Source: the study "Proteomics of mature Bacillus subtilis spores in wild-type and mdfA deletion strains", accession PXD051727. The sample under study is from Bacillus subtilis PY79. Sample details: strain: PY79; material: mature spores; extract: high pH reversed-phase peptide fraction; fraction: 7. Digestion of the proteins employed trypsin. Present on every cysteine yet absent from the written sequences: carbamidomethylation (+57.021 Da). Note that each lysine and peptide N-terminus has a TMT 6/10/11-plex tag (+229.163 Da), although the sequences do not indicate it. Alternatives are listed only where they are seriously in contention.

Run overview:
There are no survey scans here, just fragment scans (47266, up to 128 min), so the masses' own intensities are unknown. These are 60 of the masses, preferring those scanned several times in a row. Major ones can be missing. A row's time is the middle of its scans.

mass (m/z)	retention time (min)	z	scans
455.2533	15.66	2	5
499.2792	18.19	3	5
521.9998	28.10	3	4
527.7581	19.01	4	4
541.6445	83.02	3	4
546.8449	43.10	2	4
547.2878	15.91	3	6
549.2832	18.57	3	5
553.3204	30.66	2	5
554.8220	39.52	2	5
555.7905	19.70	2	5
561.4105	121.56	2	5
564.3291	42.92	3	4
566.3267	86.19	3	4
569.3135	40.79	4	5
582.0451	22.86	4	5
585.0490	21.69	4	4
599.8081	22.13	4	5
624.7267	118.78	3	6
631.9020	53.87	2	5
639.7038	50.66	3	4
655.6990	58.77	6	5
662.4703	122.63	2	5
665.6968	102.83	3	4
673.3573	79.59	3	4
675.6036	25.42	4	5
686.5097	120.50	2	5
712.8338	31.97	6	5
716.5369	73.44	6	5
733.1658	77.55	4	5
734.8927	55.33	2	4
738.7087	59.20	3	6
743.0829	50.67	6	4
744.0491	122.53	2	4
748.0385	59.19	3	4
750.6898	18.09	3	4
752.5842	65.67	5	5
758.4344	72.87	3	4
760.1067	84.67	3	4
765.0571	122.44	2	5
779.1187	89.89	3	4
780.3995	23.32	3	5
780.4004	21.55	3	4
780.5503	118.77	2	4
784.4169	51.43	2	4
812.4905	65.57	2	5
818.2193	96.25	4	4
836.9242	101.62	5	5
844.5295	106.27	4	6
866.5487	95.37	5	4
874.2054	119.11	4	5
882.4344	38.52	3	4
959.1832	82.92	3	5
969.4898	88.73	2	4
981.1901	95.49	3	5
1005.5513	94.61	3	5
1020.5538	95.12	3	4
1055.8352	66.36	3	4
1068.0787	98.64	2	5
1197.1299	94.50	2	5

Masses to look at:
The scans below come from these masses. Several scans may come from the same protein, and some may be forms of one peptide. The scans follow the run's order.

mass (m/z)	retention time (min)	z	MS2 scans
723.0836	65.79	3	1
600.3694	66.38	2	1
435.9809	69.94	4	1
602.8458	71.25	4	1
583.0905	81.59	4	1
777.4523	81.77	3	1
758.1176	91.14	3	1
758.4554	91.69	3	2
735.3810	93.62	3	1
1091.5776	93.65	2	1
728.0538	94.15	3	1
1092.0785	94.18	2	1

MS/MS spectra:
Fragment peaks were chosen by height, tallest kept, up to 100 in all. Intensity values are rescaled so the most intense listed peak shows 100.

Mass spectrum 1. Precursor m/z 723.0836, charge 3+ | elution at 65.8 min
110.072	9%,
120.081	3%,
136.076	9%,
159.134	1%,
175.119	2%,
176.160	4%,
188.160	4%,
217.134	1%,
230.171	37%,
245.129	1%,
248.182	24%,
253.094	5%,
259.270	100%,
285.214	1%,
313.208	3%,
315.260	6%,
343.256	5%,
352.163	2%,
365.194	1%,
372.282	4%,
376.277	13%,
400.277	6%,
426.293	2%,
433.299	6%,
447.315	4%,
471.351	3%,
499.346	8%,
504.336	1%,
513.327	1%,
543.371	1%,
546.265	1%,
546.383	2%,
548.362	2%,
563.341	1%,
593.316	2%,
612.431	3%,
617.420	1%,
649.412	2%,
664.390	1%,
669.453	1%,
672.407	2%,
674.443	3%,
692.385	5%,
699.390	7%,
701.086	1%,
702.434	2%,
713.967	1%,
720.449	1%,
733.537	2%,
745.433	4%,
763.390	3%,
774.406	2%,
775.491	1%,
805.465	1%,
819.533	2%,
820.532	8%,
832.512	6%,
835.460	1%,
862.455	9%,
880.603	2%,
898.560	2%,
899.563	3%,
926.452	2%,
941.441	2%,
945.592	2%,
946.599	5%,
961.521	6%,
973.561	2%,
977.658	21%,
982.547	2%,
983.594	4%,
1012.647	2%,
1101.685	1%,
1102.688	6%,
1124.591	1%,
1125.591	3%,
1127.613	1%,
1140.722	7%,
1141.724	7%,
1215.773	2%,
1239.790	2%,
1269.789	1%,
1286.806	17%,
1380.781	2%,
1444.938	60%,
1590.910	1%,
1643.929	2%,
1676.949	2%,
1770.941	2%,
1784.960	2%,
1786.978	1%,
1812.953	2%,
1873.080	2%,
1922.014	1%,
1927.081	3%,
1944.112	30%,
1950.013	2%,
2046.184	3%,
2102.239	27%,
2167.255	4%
Explained peaks:
y1: 376.277
y2: 733.537
y3: 880.603
y4: 977.658
y5: 1140.722
y6: 1239.790
b5: 763.390
b6: 926.452
b2-64: 426.293
b3-64: 513.327
b5-64: 699.390
b6-64: 862.455
b7-64: 961.521
b8-64: 1124.591
p-64^3: 701.086
imm(F): 120.081
imm(Y): 136.076
intact tag: 230.171
b8-64 13C: 1125.591
y5 13C: 1141.724
First choice: M[+15.9949]ISGEYVYPFKK as its M+2 isotope (strong)
Protein: Mannose-6-phosphate isomerase ManA (manA, O31646)

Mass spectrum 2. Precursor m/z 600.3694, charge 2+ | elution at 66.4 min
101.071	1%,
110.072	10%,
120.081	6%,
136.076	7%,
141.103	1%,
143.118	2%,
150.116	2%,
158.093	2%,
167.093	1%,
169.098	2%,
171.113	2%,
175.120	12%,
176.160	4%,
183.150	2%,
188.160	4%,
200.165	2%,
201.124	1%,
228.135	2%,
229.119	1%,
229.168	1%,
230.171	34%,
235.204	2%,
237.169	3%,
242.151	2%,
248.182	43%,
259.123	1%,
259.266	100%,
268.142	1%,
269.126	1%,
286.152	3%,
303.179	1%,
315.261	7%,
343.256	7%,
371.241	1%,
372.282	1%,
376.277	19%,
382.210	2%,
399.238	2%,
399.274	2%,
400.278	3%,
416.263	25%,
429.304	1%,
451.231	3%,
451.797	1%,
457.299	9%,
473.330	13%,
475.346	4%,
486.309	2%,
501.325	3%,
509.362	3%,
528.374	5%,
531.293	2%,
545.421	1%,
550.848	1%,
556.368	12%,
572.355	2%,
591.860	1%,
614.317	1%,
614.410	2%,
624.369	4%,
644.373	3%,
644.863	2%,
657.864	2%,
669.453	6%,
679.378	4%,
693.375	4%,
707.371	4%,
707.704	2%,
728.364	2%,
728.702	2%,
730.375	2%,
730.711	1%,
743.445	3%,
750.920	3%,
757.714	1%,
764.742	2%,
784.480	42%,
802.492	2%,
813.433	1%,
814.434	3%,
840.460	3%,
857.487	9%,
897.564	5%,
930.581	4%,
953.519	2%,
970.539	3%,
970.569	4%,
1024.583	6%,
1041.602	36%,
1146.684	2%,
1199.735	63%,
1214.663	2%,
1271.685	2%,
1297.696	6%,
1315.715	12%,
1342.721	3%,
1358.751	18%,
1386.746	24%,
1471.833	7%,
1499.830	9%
Explained peaks:
y1: 175.120
y2: 303.179
y3: 416.263
y4: 531.293
y5: 644.373
y6: 743.445
y7: 857.487
b1: 343.256
b2: 457.299
b3: 556.368
b4: 669.453
b5: 784.480
b6: 897.564
y1-17: 158.093
y2-17: 286.152
y3-17: 399.238
y7-17: 840.460
a1: 315.261
a2: 429.304
a3: 528.374
p-17^2: 591.860
p: 1199.735
imm(Q): 101.071
intact tag: 230.171
First choice: LNVLDLQR (very strong)
Protein: 1,4-dihydroxy-2-naphthoyl-CoA synthase (menB, P23966)

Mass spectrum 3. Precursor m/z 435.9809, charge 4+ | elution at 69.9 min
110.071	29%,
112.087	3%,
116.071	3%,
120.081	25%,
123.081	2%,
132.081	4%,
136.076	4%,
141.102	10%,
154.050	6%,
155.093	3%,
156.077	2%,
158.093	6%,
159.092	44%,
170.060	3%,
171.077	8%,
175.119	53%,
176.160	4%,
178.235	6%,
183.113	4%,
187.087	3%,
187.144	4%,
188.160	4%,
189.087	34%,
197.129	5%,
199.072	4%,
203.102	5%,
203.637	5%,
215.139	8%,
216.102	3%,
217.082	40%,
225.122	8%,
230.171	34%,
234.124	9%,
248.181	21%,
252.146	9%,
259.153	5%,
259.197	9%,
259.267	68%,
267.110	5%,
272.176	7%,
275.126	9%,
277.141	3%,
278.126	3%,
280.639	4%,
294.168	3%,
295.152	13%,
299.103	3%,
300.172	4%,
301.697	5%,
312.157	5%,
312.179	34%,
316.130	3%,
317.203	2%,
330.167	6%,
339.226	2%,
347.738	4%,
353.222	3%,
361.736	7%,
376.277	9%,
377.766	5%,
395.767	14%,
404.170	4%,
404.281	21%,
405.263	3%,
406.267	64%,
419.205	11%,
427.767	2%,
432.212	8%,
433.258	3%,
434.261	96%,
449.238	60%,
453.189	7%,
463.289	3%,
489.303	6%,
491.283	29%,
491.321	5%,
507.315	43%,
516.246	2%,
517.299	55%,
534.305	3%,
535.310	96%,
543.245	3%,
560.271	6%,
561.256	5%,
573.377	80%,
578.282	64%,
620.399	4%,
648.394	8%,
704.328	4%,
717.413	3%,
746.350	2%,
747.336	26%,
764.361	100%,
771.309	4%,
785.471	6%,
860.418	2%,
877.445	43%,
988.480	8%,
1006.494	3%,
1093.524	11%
Explained peaks:
y1: 175.119
y2: 312.179
y3: 449.238
y3^2: 225.122
y4: 578.282
y5: 764.361
y6: 877.445
y7: 1006.494
y8: 1093.524
b2: 434.261
b3: 535.310
b4: 648.394
y1-17: 158.093
y2-18: 294.168
y2-17: 295.152
y3-17: 432.212
y4-18: 560.271
y4-17: 561.256
y4-18^2: 280.639
y5-18: 746.350
y5-17: 747.336
y6-17: 860.418
y7-18: 988.480
b3-18: 517.299
b5-18: 717.413
a1: 259.197
a2: 406.267
a3: 507.315
a4: 620.399
TL-28 internal: 187.144
SE-28 internal: 189.087
TL-18 internal: 197.129
SE-18 internal: 199.072
TL internal: 215.139
SE internal: 217.082
EH internal: 267.110
LW-28 internal: 272.176
HH internal: 275.126
LW internal: 300.172
LSE-18 internal: 312.157
WE internal: 316.130
LSE internal: 330.167
EHH internal: 404.170
WEH internal: 453.189
SELW internal: 516.246
imm(H): 110.071
imm(R-17): 112.087
imm(F): 120.081
imm(W): 159.092
intact tag: 230.171
First choice: GFTLSELWEHHR (very strong)
Protein: Mannose-6-phosphate isomerase ManA (manA, O31646)

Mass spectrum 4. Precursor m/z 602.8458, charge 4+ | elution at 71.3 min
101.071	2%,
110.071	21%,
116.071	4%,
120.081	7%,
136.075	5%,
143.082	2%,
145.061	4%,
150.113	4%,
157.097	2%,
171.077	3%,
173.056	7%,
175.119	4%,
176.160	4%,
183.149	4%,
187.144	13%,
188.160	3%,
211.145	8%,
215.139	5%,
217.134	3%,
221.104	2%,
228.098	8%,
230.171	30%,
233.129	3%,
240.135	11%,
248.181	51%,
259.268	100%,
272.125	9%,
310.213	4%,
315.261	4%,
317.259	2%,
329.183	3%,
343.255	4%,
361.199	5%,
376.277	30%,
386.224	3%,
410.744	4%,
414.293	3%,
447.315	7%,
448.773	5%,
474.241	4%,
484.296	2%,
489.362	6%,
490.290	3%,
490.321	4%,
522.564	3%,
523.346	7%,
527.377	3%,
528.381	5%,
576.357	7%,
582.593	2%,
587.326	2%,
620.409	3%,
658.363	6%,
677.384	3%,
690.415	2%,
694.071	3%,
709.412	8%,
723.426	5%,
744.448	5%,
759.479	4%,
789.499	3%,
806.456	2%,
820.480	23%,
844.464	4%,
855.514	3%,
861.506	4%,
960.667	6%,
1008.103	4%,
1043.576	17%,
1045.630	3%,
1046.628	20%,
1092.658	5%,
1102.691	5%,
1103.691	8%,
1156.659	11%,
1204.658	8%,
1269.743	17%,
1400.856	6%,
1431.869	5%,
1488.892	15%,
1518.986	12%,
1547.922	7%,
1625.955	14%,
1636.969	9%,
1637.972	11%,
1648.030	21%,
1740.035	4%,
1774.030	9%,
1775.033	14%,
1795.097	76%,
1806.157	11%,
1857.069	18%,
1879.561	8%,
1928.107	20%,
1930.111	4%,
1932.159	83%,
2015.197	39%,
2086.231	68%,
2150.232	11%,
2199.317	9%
Explained peaks:
y1: 376.277
y2: 523.346
y4: 709.412
b3: 759.479
b4^2: 448.773
b5: 1043.576
b6: 1156.659
b6^3: 386.224
b7: 1269.743
y6-18: 861.506
b6-64: 1092.658
imm(H): 110.071
imm(F): 120.081
imm(Y): 136.075
intact tag: 230.171
First choice: KGDHM[+15.9949]LLPYGLGEFK (strong)
Protein: Mannose-6-phosphate isomerase ManA (manA, O31646)

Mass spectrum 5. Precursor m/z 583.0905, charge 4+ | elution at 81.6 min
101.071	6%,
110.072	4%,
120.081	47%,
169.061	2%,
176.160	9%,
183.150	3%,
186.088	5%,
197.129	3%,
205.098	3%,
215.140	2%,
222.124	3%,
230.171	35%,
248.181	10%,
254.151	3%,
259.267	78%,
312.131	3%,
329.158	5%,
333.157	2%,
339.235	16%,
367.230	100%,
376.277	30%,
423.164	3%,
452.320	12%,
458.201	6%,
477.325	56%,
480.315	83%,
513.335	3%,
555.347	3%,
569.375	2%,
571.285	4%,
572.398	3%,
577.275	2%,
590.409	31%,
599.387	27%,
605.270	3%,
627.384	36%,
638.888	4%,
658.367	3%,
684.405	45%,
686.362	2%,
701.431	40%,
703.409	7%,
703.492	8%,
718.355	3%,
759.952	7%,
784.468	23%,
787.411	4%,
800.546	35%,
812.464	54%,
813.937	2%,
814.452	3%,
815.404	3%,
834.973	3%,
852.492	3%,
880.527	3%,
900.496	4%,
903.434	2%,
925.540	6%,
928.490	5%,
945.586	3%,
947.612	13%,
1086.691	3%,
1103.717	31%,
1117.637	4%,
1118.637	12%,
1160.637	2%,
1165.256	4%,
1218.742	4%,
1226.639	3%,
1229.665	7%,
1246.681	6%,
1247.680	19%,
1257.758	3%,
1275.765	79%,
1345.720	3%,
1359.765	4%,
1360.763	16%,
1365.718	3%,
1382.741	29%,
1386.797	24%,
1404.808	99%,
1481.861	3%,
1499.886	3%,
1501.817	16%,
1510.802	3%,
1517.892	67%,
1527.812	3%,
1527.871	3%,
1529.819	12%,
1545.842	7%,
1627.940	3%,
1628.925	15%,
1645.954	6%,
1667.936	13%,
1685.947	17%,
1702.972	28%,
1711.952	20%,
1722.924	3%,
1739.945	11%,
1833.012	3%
Explained peaks:
y1: 376.277
y2: 477.325
y3: 590.409
y4: 703.492
y5: 800.546
y6: 947.612
y7: 1103.717
y8: 1218.742
y9: 1275.765
y10: 1404.808
y11: 1517.892
y12: 1645.954
y13: 1702.972
b1: 367.230
b2: 480.315
b3: 627.384
b4: 684.405
b5: 812.464
b6: 925.540
b9: 1226.639
b10: 1382.741
b11: 1529.819
b12^2: 813.937
b13: 1739.945
y3-18: 572.398
y7-17: 1086.691
y9-18: 1257.758
y10-18: 1386.797
y11-18: 1499.886
y12-18: 1627.940
y12-17: 1628.925
y13-17: 1685.947
y14-17: 1833.012
b10-17: 1365.718
b13-17: 1722.924
a1: 339.235
a2: 452.320
a3: 599.387
a5: 784.468
a11: 1501.817
a13: 1711.952
GQ internal: 186.088
LT-18 internal: 197.129
FG internal: 205.098
LT internal: 215.140
GDR internal: 329.158
FGQ internal: 333.157
EGDR internal: 458.201
imm(Q): 101.071
imm(H): 110.072
imm(F): 120.081
intact tag: 230.171
First choice: HLFGQLEGDRFPLLTK (very strong)
Protein: Mannose-6-phosphate isomerase ManA (manA, O31646)

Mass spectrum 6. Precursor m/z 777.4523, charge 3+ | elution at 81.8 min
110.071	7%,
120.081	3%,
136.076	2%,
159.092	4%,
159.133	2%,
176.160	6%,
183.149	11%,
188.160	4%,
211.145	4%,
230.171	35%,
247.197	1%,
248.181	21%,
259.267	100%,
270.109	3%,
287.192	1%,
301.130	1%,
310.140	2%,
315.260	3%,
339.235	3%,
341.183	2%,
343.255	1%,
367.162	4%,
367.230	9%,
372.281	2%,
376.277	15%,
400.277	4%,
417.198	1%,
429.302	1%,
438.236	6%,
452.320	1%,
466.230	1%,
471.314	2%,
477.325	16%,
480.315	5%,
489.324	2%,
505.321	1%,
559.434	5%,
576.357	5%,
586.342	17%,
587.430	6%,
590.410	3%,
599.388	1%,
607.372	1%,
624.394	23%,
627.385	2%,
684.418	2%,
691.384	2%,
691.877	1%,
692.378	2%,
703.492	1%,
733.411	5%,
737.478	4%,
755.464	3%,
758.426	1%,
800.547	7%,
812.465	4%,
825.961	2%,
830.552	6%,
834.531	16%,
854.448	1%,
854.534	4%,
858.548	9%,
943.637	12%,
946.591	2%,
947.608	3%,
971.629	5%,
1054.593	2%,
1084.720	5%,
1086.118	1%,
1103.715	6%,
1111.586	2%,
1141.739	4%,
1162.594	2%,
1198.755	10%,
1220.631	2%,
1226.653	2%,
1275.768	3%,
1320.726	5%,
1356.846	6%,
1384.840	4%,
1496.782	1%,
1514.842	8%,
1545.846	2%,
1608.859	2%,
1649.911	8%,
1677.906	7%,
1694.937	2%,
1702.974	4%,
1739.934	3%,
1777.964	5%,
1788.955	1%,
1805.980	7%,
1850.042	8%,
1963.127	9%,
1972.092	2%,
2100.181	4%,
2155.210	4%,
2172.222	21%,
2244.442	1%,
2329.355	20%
Explained peaks:
y1: 376.277
y2: 477.325
y3: 590.410
y4: 703.492
y5: 800.547
y6: 947.608
y7: 1103.715
y9: 1275.768
y13: 1702.974
y14: 1850.042
y15: 1963.127
b1: 367.230
b2: 480.315
b3: 627.385
b5: 812.465
b7: 1054.593
b10^2: 691.877
b13: 1739.934
y3-17^2: 287.192
b12-18: 1608.859
a1: 339.235
a2: 452.320
a3: 599.388
p: 2329.355
imm(H): 110.071
imm(F): 120.081
intact tag: 230.171
b10^2 13C: 692.378
First choice: HLFGQLEGDRFPLLTK as its M+1 isotope (very strong)
Protein: Mannose-6-phosphate isomerase ManA (manA, O31646)

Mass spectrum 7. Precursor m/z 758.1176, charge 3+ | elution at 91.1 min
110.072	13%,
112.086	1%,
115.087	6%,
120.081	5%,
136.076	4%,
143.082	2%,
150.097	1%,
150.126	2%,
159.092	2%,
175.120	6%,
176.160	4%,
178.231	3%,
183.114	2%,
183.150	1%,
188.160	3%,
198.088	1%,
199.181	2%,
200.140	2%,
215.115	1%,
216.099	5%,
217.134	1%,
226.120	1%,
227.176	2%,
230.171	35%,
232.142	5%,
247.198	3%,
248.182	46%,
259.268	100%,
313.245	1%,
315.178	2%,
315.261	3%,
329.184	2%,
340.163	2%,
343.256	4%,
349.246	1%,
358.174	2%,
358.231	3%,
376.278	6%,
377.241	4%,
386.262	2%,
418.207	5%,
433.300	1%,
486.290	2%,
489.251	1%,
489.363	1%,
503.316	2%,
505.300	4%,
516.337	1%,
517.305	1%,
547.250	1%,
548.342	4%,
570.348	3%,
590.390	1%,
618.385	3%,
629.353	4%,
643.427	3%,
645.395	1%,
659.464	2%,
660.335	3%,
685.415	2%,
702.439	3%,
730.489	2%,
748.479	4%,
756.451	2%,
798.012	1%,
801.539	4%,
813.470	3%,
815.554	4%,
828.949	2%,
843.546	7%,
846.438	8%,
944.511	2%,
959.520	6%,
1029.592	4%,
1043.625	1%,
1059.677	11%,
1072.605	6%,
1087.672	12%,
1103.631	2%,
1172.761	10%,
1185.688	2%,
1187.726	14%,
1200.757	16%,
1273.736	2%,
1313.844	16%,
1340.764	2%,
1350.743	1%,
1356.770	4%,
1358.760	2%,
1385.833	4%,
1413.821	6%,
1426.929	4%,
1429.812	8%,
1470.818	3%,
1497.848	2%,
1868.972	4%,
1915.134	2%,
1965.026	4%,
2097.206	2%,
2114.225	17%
Explained peaks:
y1: 175.120
y2: 232.142
y4: 418.207
y5: 547.250
y6: 660.335
y8: 846.438
y9: 959.520
y10: 1072.605
y11: 1185.688
y13: 1429.812
y15: 1915.134
b1: 358.231
b2: 486.290
b3: 843.546
b5: 1087.672
b6: 1200.757
b7: 1313.844
b8: 1426.929
y2-17: 215.115
b9-18^2: 748.479
b10-18^2: 798.012
a3: 815.554
a5: 1059.677
a6: 1172.761
imm(R-17): 112.086
imm(F): 120.081
intact tag: 230.171
First choice: QQKPFLLISVIEGEGR (very strong)
Protein: Mannose-6-phosphate isomerase ManA (manA, O31646)

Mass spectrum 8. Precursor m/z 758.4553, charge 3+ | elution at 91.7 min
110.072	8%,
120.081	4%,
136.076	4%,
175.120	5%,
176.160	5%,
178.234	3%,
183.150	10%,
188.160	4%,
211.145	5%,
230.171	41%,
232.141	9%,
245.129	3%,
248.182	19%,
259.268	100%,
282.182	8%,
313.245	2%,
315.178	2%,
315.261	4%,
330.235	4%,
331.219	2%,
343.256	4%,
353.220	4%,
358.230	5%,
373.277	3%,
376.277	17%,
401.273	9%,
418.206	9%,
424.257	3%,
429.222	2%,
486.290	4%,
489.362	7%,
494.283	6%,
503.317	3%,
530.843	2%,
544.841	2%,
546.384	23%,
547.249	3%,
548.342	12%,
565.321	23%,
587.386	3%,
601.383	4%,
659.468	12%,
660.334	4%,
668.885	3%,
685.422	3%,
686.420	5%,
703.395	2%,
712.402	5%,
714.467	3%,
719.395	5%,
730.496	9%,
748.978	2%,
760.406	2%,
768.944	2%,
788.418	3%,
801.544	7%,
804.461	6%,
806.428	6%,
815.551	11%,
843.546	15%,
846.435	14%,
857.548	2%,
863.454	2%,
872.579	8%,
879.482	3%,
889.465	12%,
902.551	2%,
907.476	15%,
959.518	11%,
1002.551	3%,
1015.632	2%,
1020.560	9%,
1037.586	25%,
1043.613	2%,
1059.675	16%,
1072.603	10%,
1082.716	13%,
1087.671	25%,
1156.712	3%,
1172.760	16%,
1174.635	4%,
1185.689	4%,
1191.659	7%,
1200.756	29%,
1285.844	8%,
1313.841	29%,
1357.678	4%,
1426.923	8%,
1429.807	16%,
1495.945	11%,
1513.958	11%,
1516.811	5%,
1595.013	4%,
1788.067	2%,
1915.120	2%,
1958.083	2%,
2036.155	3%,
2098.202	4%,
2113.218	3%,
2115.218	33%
Explained peaks:
y1: 175.120
y2: 232.141
y4: 418.206
y5: 547.249
y6: 660.334
y8: 846.435
y9: 959.518
y10: 1072.603
y11: 1185.689
y13: 1429.807
y15: 1915.120
b1: 358.230
b2: 486.290
b3: 843.546
b5: 1087.671
b6: 1200.756
b7: 1313.841
b8: 1426.923
b9: 1513.958
b9-18: 1495.945
b10-18: 1595.013
a1: 330.235
a3: 815.551
a5: 1059.675
a6: 1172.760
a7: 1285.844
imm(F): 120.081
intact tag: 230.171
First choice: QQKPFLLISVIEGEGR as its M+1 isotope (very strong)
Protein: Mannose-6-phosphate isomerase ManA (manA, O31646)

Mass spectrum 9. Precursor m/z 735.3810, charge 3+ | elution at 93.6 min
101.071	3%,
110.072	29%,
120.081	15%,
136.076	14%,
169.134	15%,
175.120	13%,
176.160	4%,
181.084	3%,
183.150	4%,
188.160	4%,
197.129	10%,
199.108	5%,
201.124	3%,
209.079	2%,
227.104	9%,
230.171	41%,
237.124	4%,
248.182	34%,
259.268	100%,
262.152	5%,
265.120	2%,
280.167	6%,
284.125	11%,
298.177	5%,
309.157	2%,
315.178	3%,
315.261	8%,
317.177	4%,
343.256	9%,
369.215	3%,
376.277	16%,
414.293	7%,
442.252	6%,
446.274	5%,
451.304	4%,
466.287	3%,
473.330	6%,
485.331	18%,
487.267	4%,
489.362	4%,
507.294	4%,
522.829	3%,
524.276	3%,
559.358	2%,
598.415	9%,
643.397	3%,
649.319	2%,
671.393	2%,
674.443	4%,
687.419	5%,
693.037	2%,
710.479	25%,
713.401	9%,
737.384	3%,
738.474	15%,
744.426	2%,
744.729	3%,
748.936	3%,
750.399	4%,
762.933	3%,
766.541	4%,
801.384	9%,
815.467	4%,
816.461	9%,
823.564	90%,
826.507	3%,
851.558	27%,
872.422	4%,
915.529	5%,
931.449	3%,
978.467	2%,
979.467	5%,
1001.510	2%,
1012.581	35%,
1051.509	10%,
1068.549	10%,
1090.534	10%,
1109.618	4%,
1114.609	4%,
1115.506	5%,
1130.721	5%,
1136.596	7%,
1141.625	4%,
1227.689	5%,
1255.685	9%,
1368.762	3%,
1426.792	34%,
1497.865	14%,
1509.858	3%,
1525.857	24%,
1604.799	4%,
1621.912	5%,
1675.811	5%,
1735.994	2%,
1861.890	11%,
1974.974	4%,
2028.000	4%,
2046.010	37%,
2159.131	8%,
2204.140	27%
Explained peaks:
y1: 175.120
y4: 487.267
y9: 1068.549
y16: 1675.811
y17: 1861.890
y17^2: 931.449
b1: 343.256
b5: 744.426
b6: 815.467
b9: 1136.596
b13: 1604.799
y15-17^2: 801.384
a1: 315.261
p: 2204.140
imm(Q): 101.071
imm(F): 120.081
imm(Y): 136.076
intact tag: 230.171
First choice: IWGGTALADFGYTIPSQR with a sodium ion in place of a proton (+21.982 Da); the site is not settled (weak)
Protein: Mannose-6-phosphate isomerase ManA (manA, O31646), if the peptide is right

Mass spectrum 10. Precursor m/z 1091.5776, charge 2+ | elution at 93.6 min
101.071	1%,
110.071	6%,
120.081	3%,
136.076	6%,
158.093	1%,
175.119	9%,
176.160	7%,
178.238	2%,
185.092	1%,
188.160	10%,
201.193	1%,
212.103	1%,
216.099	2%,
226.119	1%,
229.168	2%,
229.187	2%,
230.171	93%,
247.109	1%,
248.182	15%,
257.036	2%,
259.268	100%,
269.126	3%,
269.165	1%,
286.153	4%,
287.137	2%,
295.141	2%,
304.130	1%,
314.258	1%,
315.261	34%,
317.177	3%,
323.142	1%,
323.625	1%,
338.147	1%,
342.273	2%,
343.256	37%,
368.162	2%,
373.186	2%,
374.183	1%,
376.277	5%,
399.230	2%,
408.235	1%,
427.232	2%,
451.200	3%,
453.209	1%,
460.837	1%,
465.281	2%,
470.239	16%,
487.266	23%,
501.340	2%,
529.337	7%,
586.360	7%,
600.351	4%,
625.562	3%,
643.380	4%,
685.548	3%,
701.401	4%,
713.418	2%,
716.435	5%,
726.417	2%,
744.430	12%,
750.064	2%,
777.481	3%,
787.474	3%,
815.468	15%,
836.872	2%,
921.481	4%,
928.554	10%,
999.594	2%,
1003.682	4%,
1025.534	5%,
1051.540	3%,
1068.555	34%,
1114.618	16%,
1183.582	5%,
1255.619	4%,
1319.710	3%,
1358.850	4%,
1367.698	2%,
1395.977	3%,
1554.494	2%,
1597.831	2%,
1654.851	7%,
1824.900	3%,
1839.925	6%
Explained peaks:
y1: 175.119
y4: 487.266
y5: 600.351
y6: 701.401
y8: 921.481
y9: 1068.555
y10: 1183.582
y12: 1367.698
y17: 1839.925
b1: 343.256
b2: 529.337
b3: 586.360
b4: 643.380
b5: 744.430
b6: 815.468
b7: 928.554
b8: 999.594
b9: 1114.618
y1-17: 158.093
y2-17: 286.153
y3-17: 373.186
y4-17: 470.239
b5-18: 726.417
a1: 315.261
a2: 501.340
a5: 716.435
a6: 787.474
PS internal: 185.092
SQ internal: 216.099
GGTA internal: 287.137
FGY internal: 368.162
imm(Q): 101.071
imm(F): 120.081
imm(Y): 136.076
intact tag: 230.171
First choice: IWGGTALADFGYTIPSQR (very strong)
Protein: Mannose-6-phosphate isomerase ManA (manA, O31646)

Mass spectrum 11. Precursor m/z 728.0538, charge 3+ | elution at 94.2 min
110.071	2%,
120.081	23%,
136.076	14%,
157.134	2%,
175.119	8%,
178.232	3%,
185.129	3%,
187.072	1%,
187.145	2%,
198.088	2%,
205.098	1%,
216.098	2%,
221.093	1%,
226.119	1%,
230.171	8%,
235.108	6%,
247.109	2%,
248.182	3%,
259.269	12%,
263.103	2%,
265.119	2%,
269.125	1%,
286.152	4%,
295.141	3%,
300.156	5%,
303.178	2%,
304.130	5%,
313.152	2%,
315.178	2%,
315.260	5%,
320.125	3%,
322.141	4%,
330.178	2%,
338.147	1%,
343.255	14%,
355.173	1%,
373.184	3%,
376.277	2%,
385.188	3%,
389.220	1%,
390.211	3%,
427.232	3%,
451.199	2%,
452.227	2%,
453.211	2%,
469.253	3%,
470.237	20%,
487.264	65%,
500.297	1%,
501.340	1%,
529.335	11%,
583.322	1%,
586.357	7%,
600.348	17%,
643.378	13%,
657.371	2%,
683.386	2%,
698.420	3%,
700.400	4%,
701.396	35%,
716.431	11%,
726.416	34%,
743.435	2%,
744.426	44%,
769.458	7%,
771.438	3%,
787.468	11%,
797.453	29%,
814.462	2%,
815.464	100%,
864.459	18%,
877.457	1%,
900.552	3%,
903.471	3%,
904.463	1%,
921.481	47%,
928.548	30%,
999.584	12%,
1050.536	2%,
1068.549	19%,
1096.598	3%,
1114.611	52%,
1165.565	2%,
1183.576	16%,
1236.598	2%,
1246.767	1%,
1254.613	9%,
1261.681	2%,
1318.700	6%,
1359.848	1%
Same neutral mass as scan 10, at another charge. The peaks in common include that scan's b9, y1, y4, y5, y6, y8, y9 and y10.
Explained peaks:
y1: 175.119
y2: 303.178
y3: 390.211
y4: 487.264
y5: 600.348
y6: 701.396
y7: 864.459
y8: 921.481
y9: 1068.549
y10: 1183.576
y11: 1254.613
b1: 343.255
b2: 529.335
b3: 586.357
b4: 643.378
b5: 744.426
b6: 815.464
b7: 928.548
b8: 999.584
b9: 1114.611
b10: 1261.681
b11: 1318.700
y2-17: 286.152
y3-17: 373.184
y4-18: 469.253
y4-17: 470.237
y5-17: 583.322
y6-18: 683.386
y8-18: 903.471
y8-17: 904.463
y9-18: 1050.536
y10-18: 1165.565
y11-18: 1236.598
b5-18: 726.416
b6-18: 797.453
b9-18: 1096.598
a1: 315.260
a2: 501.340
a5: 716.431
a6: 787.468
a7: 900.552
AL-28 internal: 157.134
AL internal: 185.129
AD internal: 187.072
SQ-18 internal: 198.088
FG internal: 205.098
SQ internal: 216.098
GY internal: 221.093
DF-28 internal: 235.108
YT-18 internal: 247.109
DF internal: 263.103
YT internal: 265.119
PSQ-18 internal: 295.141
LAD internal: 300.156
GYT-18 internal: 304.130
PSQ internal: 313.152
DFG internal: 320.125
GYT internal: 322.141
imm(F): 120.081
imm(Y): 136.076
intact tag: 230.171
First choice: IWGGTALADFGYTIPSQR (very strong)
Protein: Mannose-6-phosphate isomerase ManA (manA, O31646)

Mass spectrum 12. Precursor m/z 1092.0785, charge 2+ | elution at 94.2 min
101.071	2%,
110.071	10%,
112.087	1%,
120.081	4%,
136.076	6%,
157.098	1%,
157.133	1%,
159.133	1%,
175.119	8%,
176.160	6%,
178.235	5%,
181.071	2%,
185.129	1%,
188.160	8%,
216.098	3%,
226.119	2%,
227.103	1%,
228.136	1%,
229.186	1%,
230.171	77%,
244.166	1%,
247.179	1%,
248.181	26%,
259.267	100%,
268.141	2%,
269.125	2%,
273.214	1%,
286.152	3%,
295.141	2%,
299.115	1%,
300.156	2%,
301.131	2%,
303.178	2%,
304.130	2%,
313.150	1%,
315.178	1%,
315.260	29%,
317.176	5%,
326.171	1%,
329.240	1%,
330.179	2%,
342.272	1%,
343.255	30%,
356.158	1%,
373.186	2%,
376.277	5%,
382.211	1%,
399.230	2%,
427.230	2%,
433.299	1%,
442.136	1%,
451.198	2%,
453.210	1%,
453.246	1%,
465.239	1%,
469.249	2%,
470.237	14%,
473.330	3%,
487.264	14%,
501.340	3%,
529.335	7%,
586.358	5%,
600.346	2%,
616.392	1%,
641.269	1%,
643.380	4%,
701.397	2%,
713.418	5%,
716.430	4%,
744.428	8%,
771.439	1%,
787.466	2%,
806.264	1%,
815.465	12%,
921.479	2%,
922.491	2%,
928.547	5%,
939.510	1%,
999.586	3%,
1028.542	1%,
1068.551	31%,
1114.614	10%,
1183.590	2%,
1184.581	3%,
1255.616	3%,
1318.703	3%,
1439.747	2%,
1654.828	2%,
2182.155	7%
Explained peaks:
y1: 175.119
y2: 303.178
y4: 487.264
y5: 600.346
y6: 701.397
y8: 921.479
y9: 1068.551
b1: 343.255
b2: 529.335
b3: 586.358
b4: 643.380
b5: 744.428
b6: 815.465
b7: 928.547
b8: 999.586
b9: 1114.614
b11: 1318.703
y2-17: 286.152
y3-17: 373.186
y4-18: 469.249
y4-17: 470.237
a1: 315.260
a2: 501.340
a5: 716.430
a6: 787.466
p: 2182.155
GGT internal: 216.098
PSQ-18 internal: 295.141
LAD internal: 300.156
WGG internal: 301.131
PSQ internal: 313.150
imm(Q): 101.071
imm(R-17): 112.087
imm(F): 120.081
imm(Y): 136.076
intact tag: 230.171
First choice: IWGGTALADFGYTIPSQR as its M+1 isotope (very strong)
Protein: Mannose-6-phosphate isomerase ManA (manA, O31646)

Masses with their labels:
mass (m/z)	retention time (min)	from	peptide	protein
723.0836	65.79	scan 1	M[+15.9949]ISGEYVYPFKK as its M+2 isotope	manA
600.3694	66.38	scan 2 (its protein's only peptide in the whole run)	LNVLDLQR	menB (rests on one peptide)
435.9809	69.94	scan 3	GFTLSELWEHHR	manA
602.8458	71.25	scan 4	KGDHM[+15.9949]LLPYGLGEFK	manA
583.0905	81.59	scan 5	HLFGQLEGDRFPLLTK	manA
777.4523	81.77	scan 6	HLFGQLEGDRFPLLTK as its M+1 isotope	manA
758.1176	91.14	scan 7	QQKPFLLISVIEGEGR	manA
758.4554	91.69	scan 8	QQKPFLLISVIEGEGR as its M+1 isotope	manA
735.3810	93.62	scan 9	IWGGTALADFGYTIPSQR, carrying a sodium ion in place of a proton (+21.982 Da) at an undetermined site (only a guess)	manA, if the peptide is right
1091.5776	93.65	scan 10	IWGGTALADFGYTIPSQR	manA
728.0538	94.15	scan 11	IWGGTALADFGYTIPSQR	manA
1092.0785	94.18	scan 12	IWGGTALADFGYTIPSQR as its M+1 isotope	manA

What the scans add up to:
- Scans 1, 3, 4, 5, 6, 7, 8, 10, 11 and 12: 6 peptides of Mannose-6-phosphate isomerase ManA (manA, O31646). These scans cover residues 16-33, 57-84 and 262-303 of its 315 residues. Scan 9 may belong here too.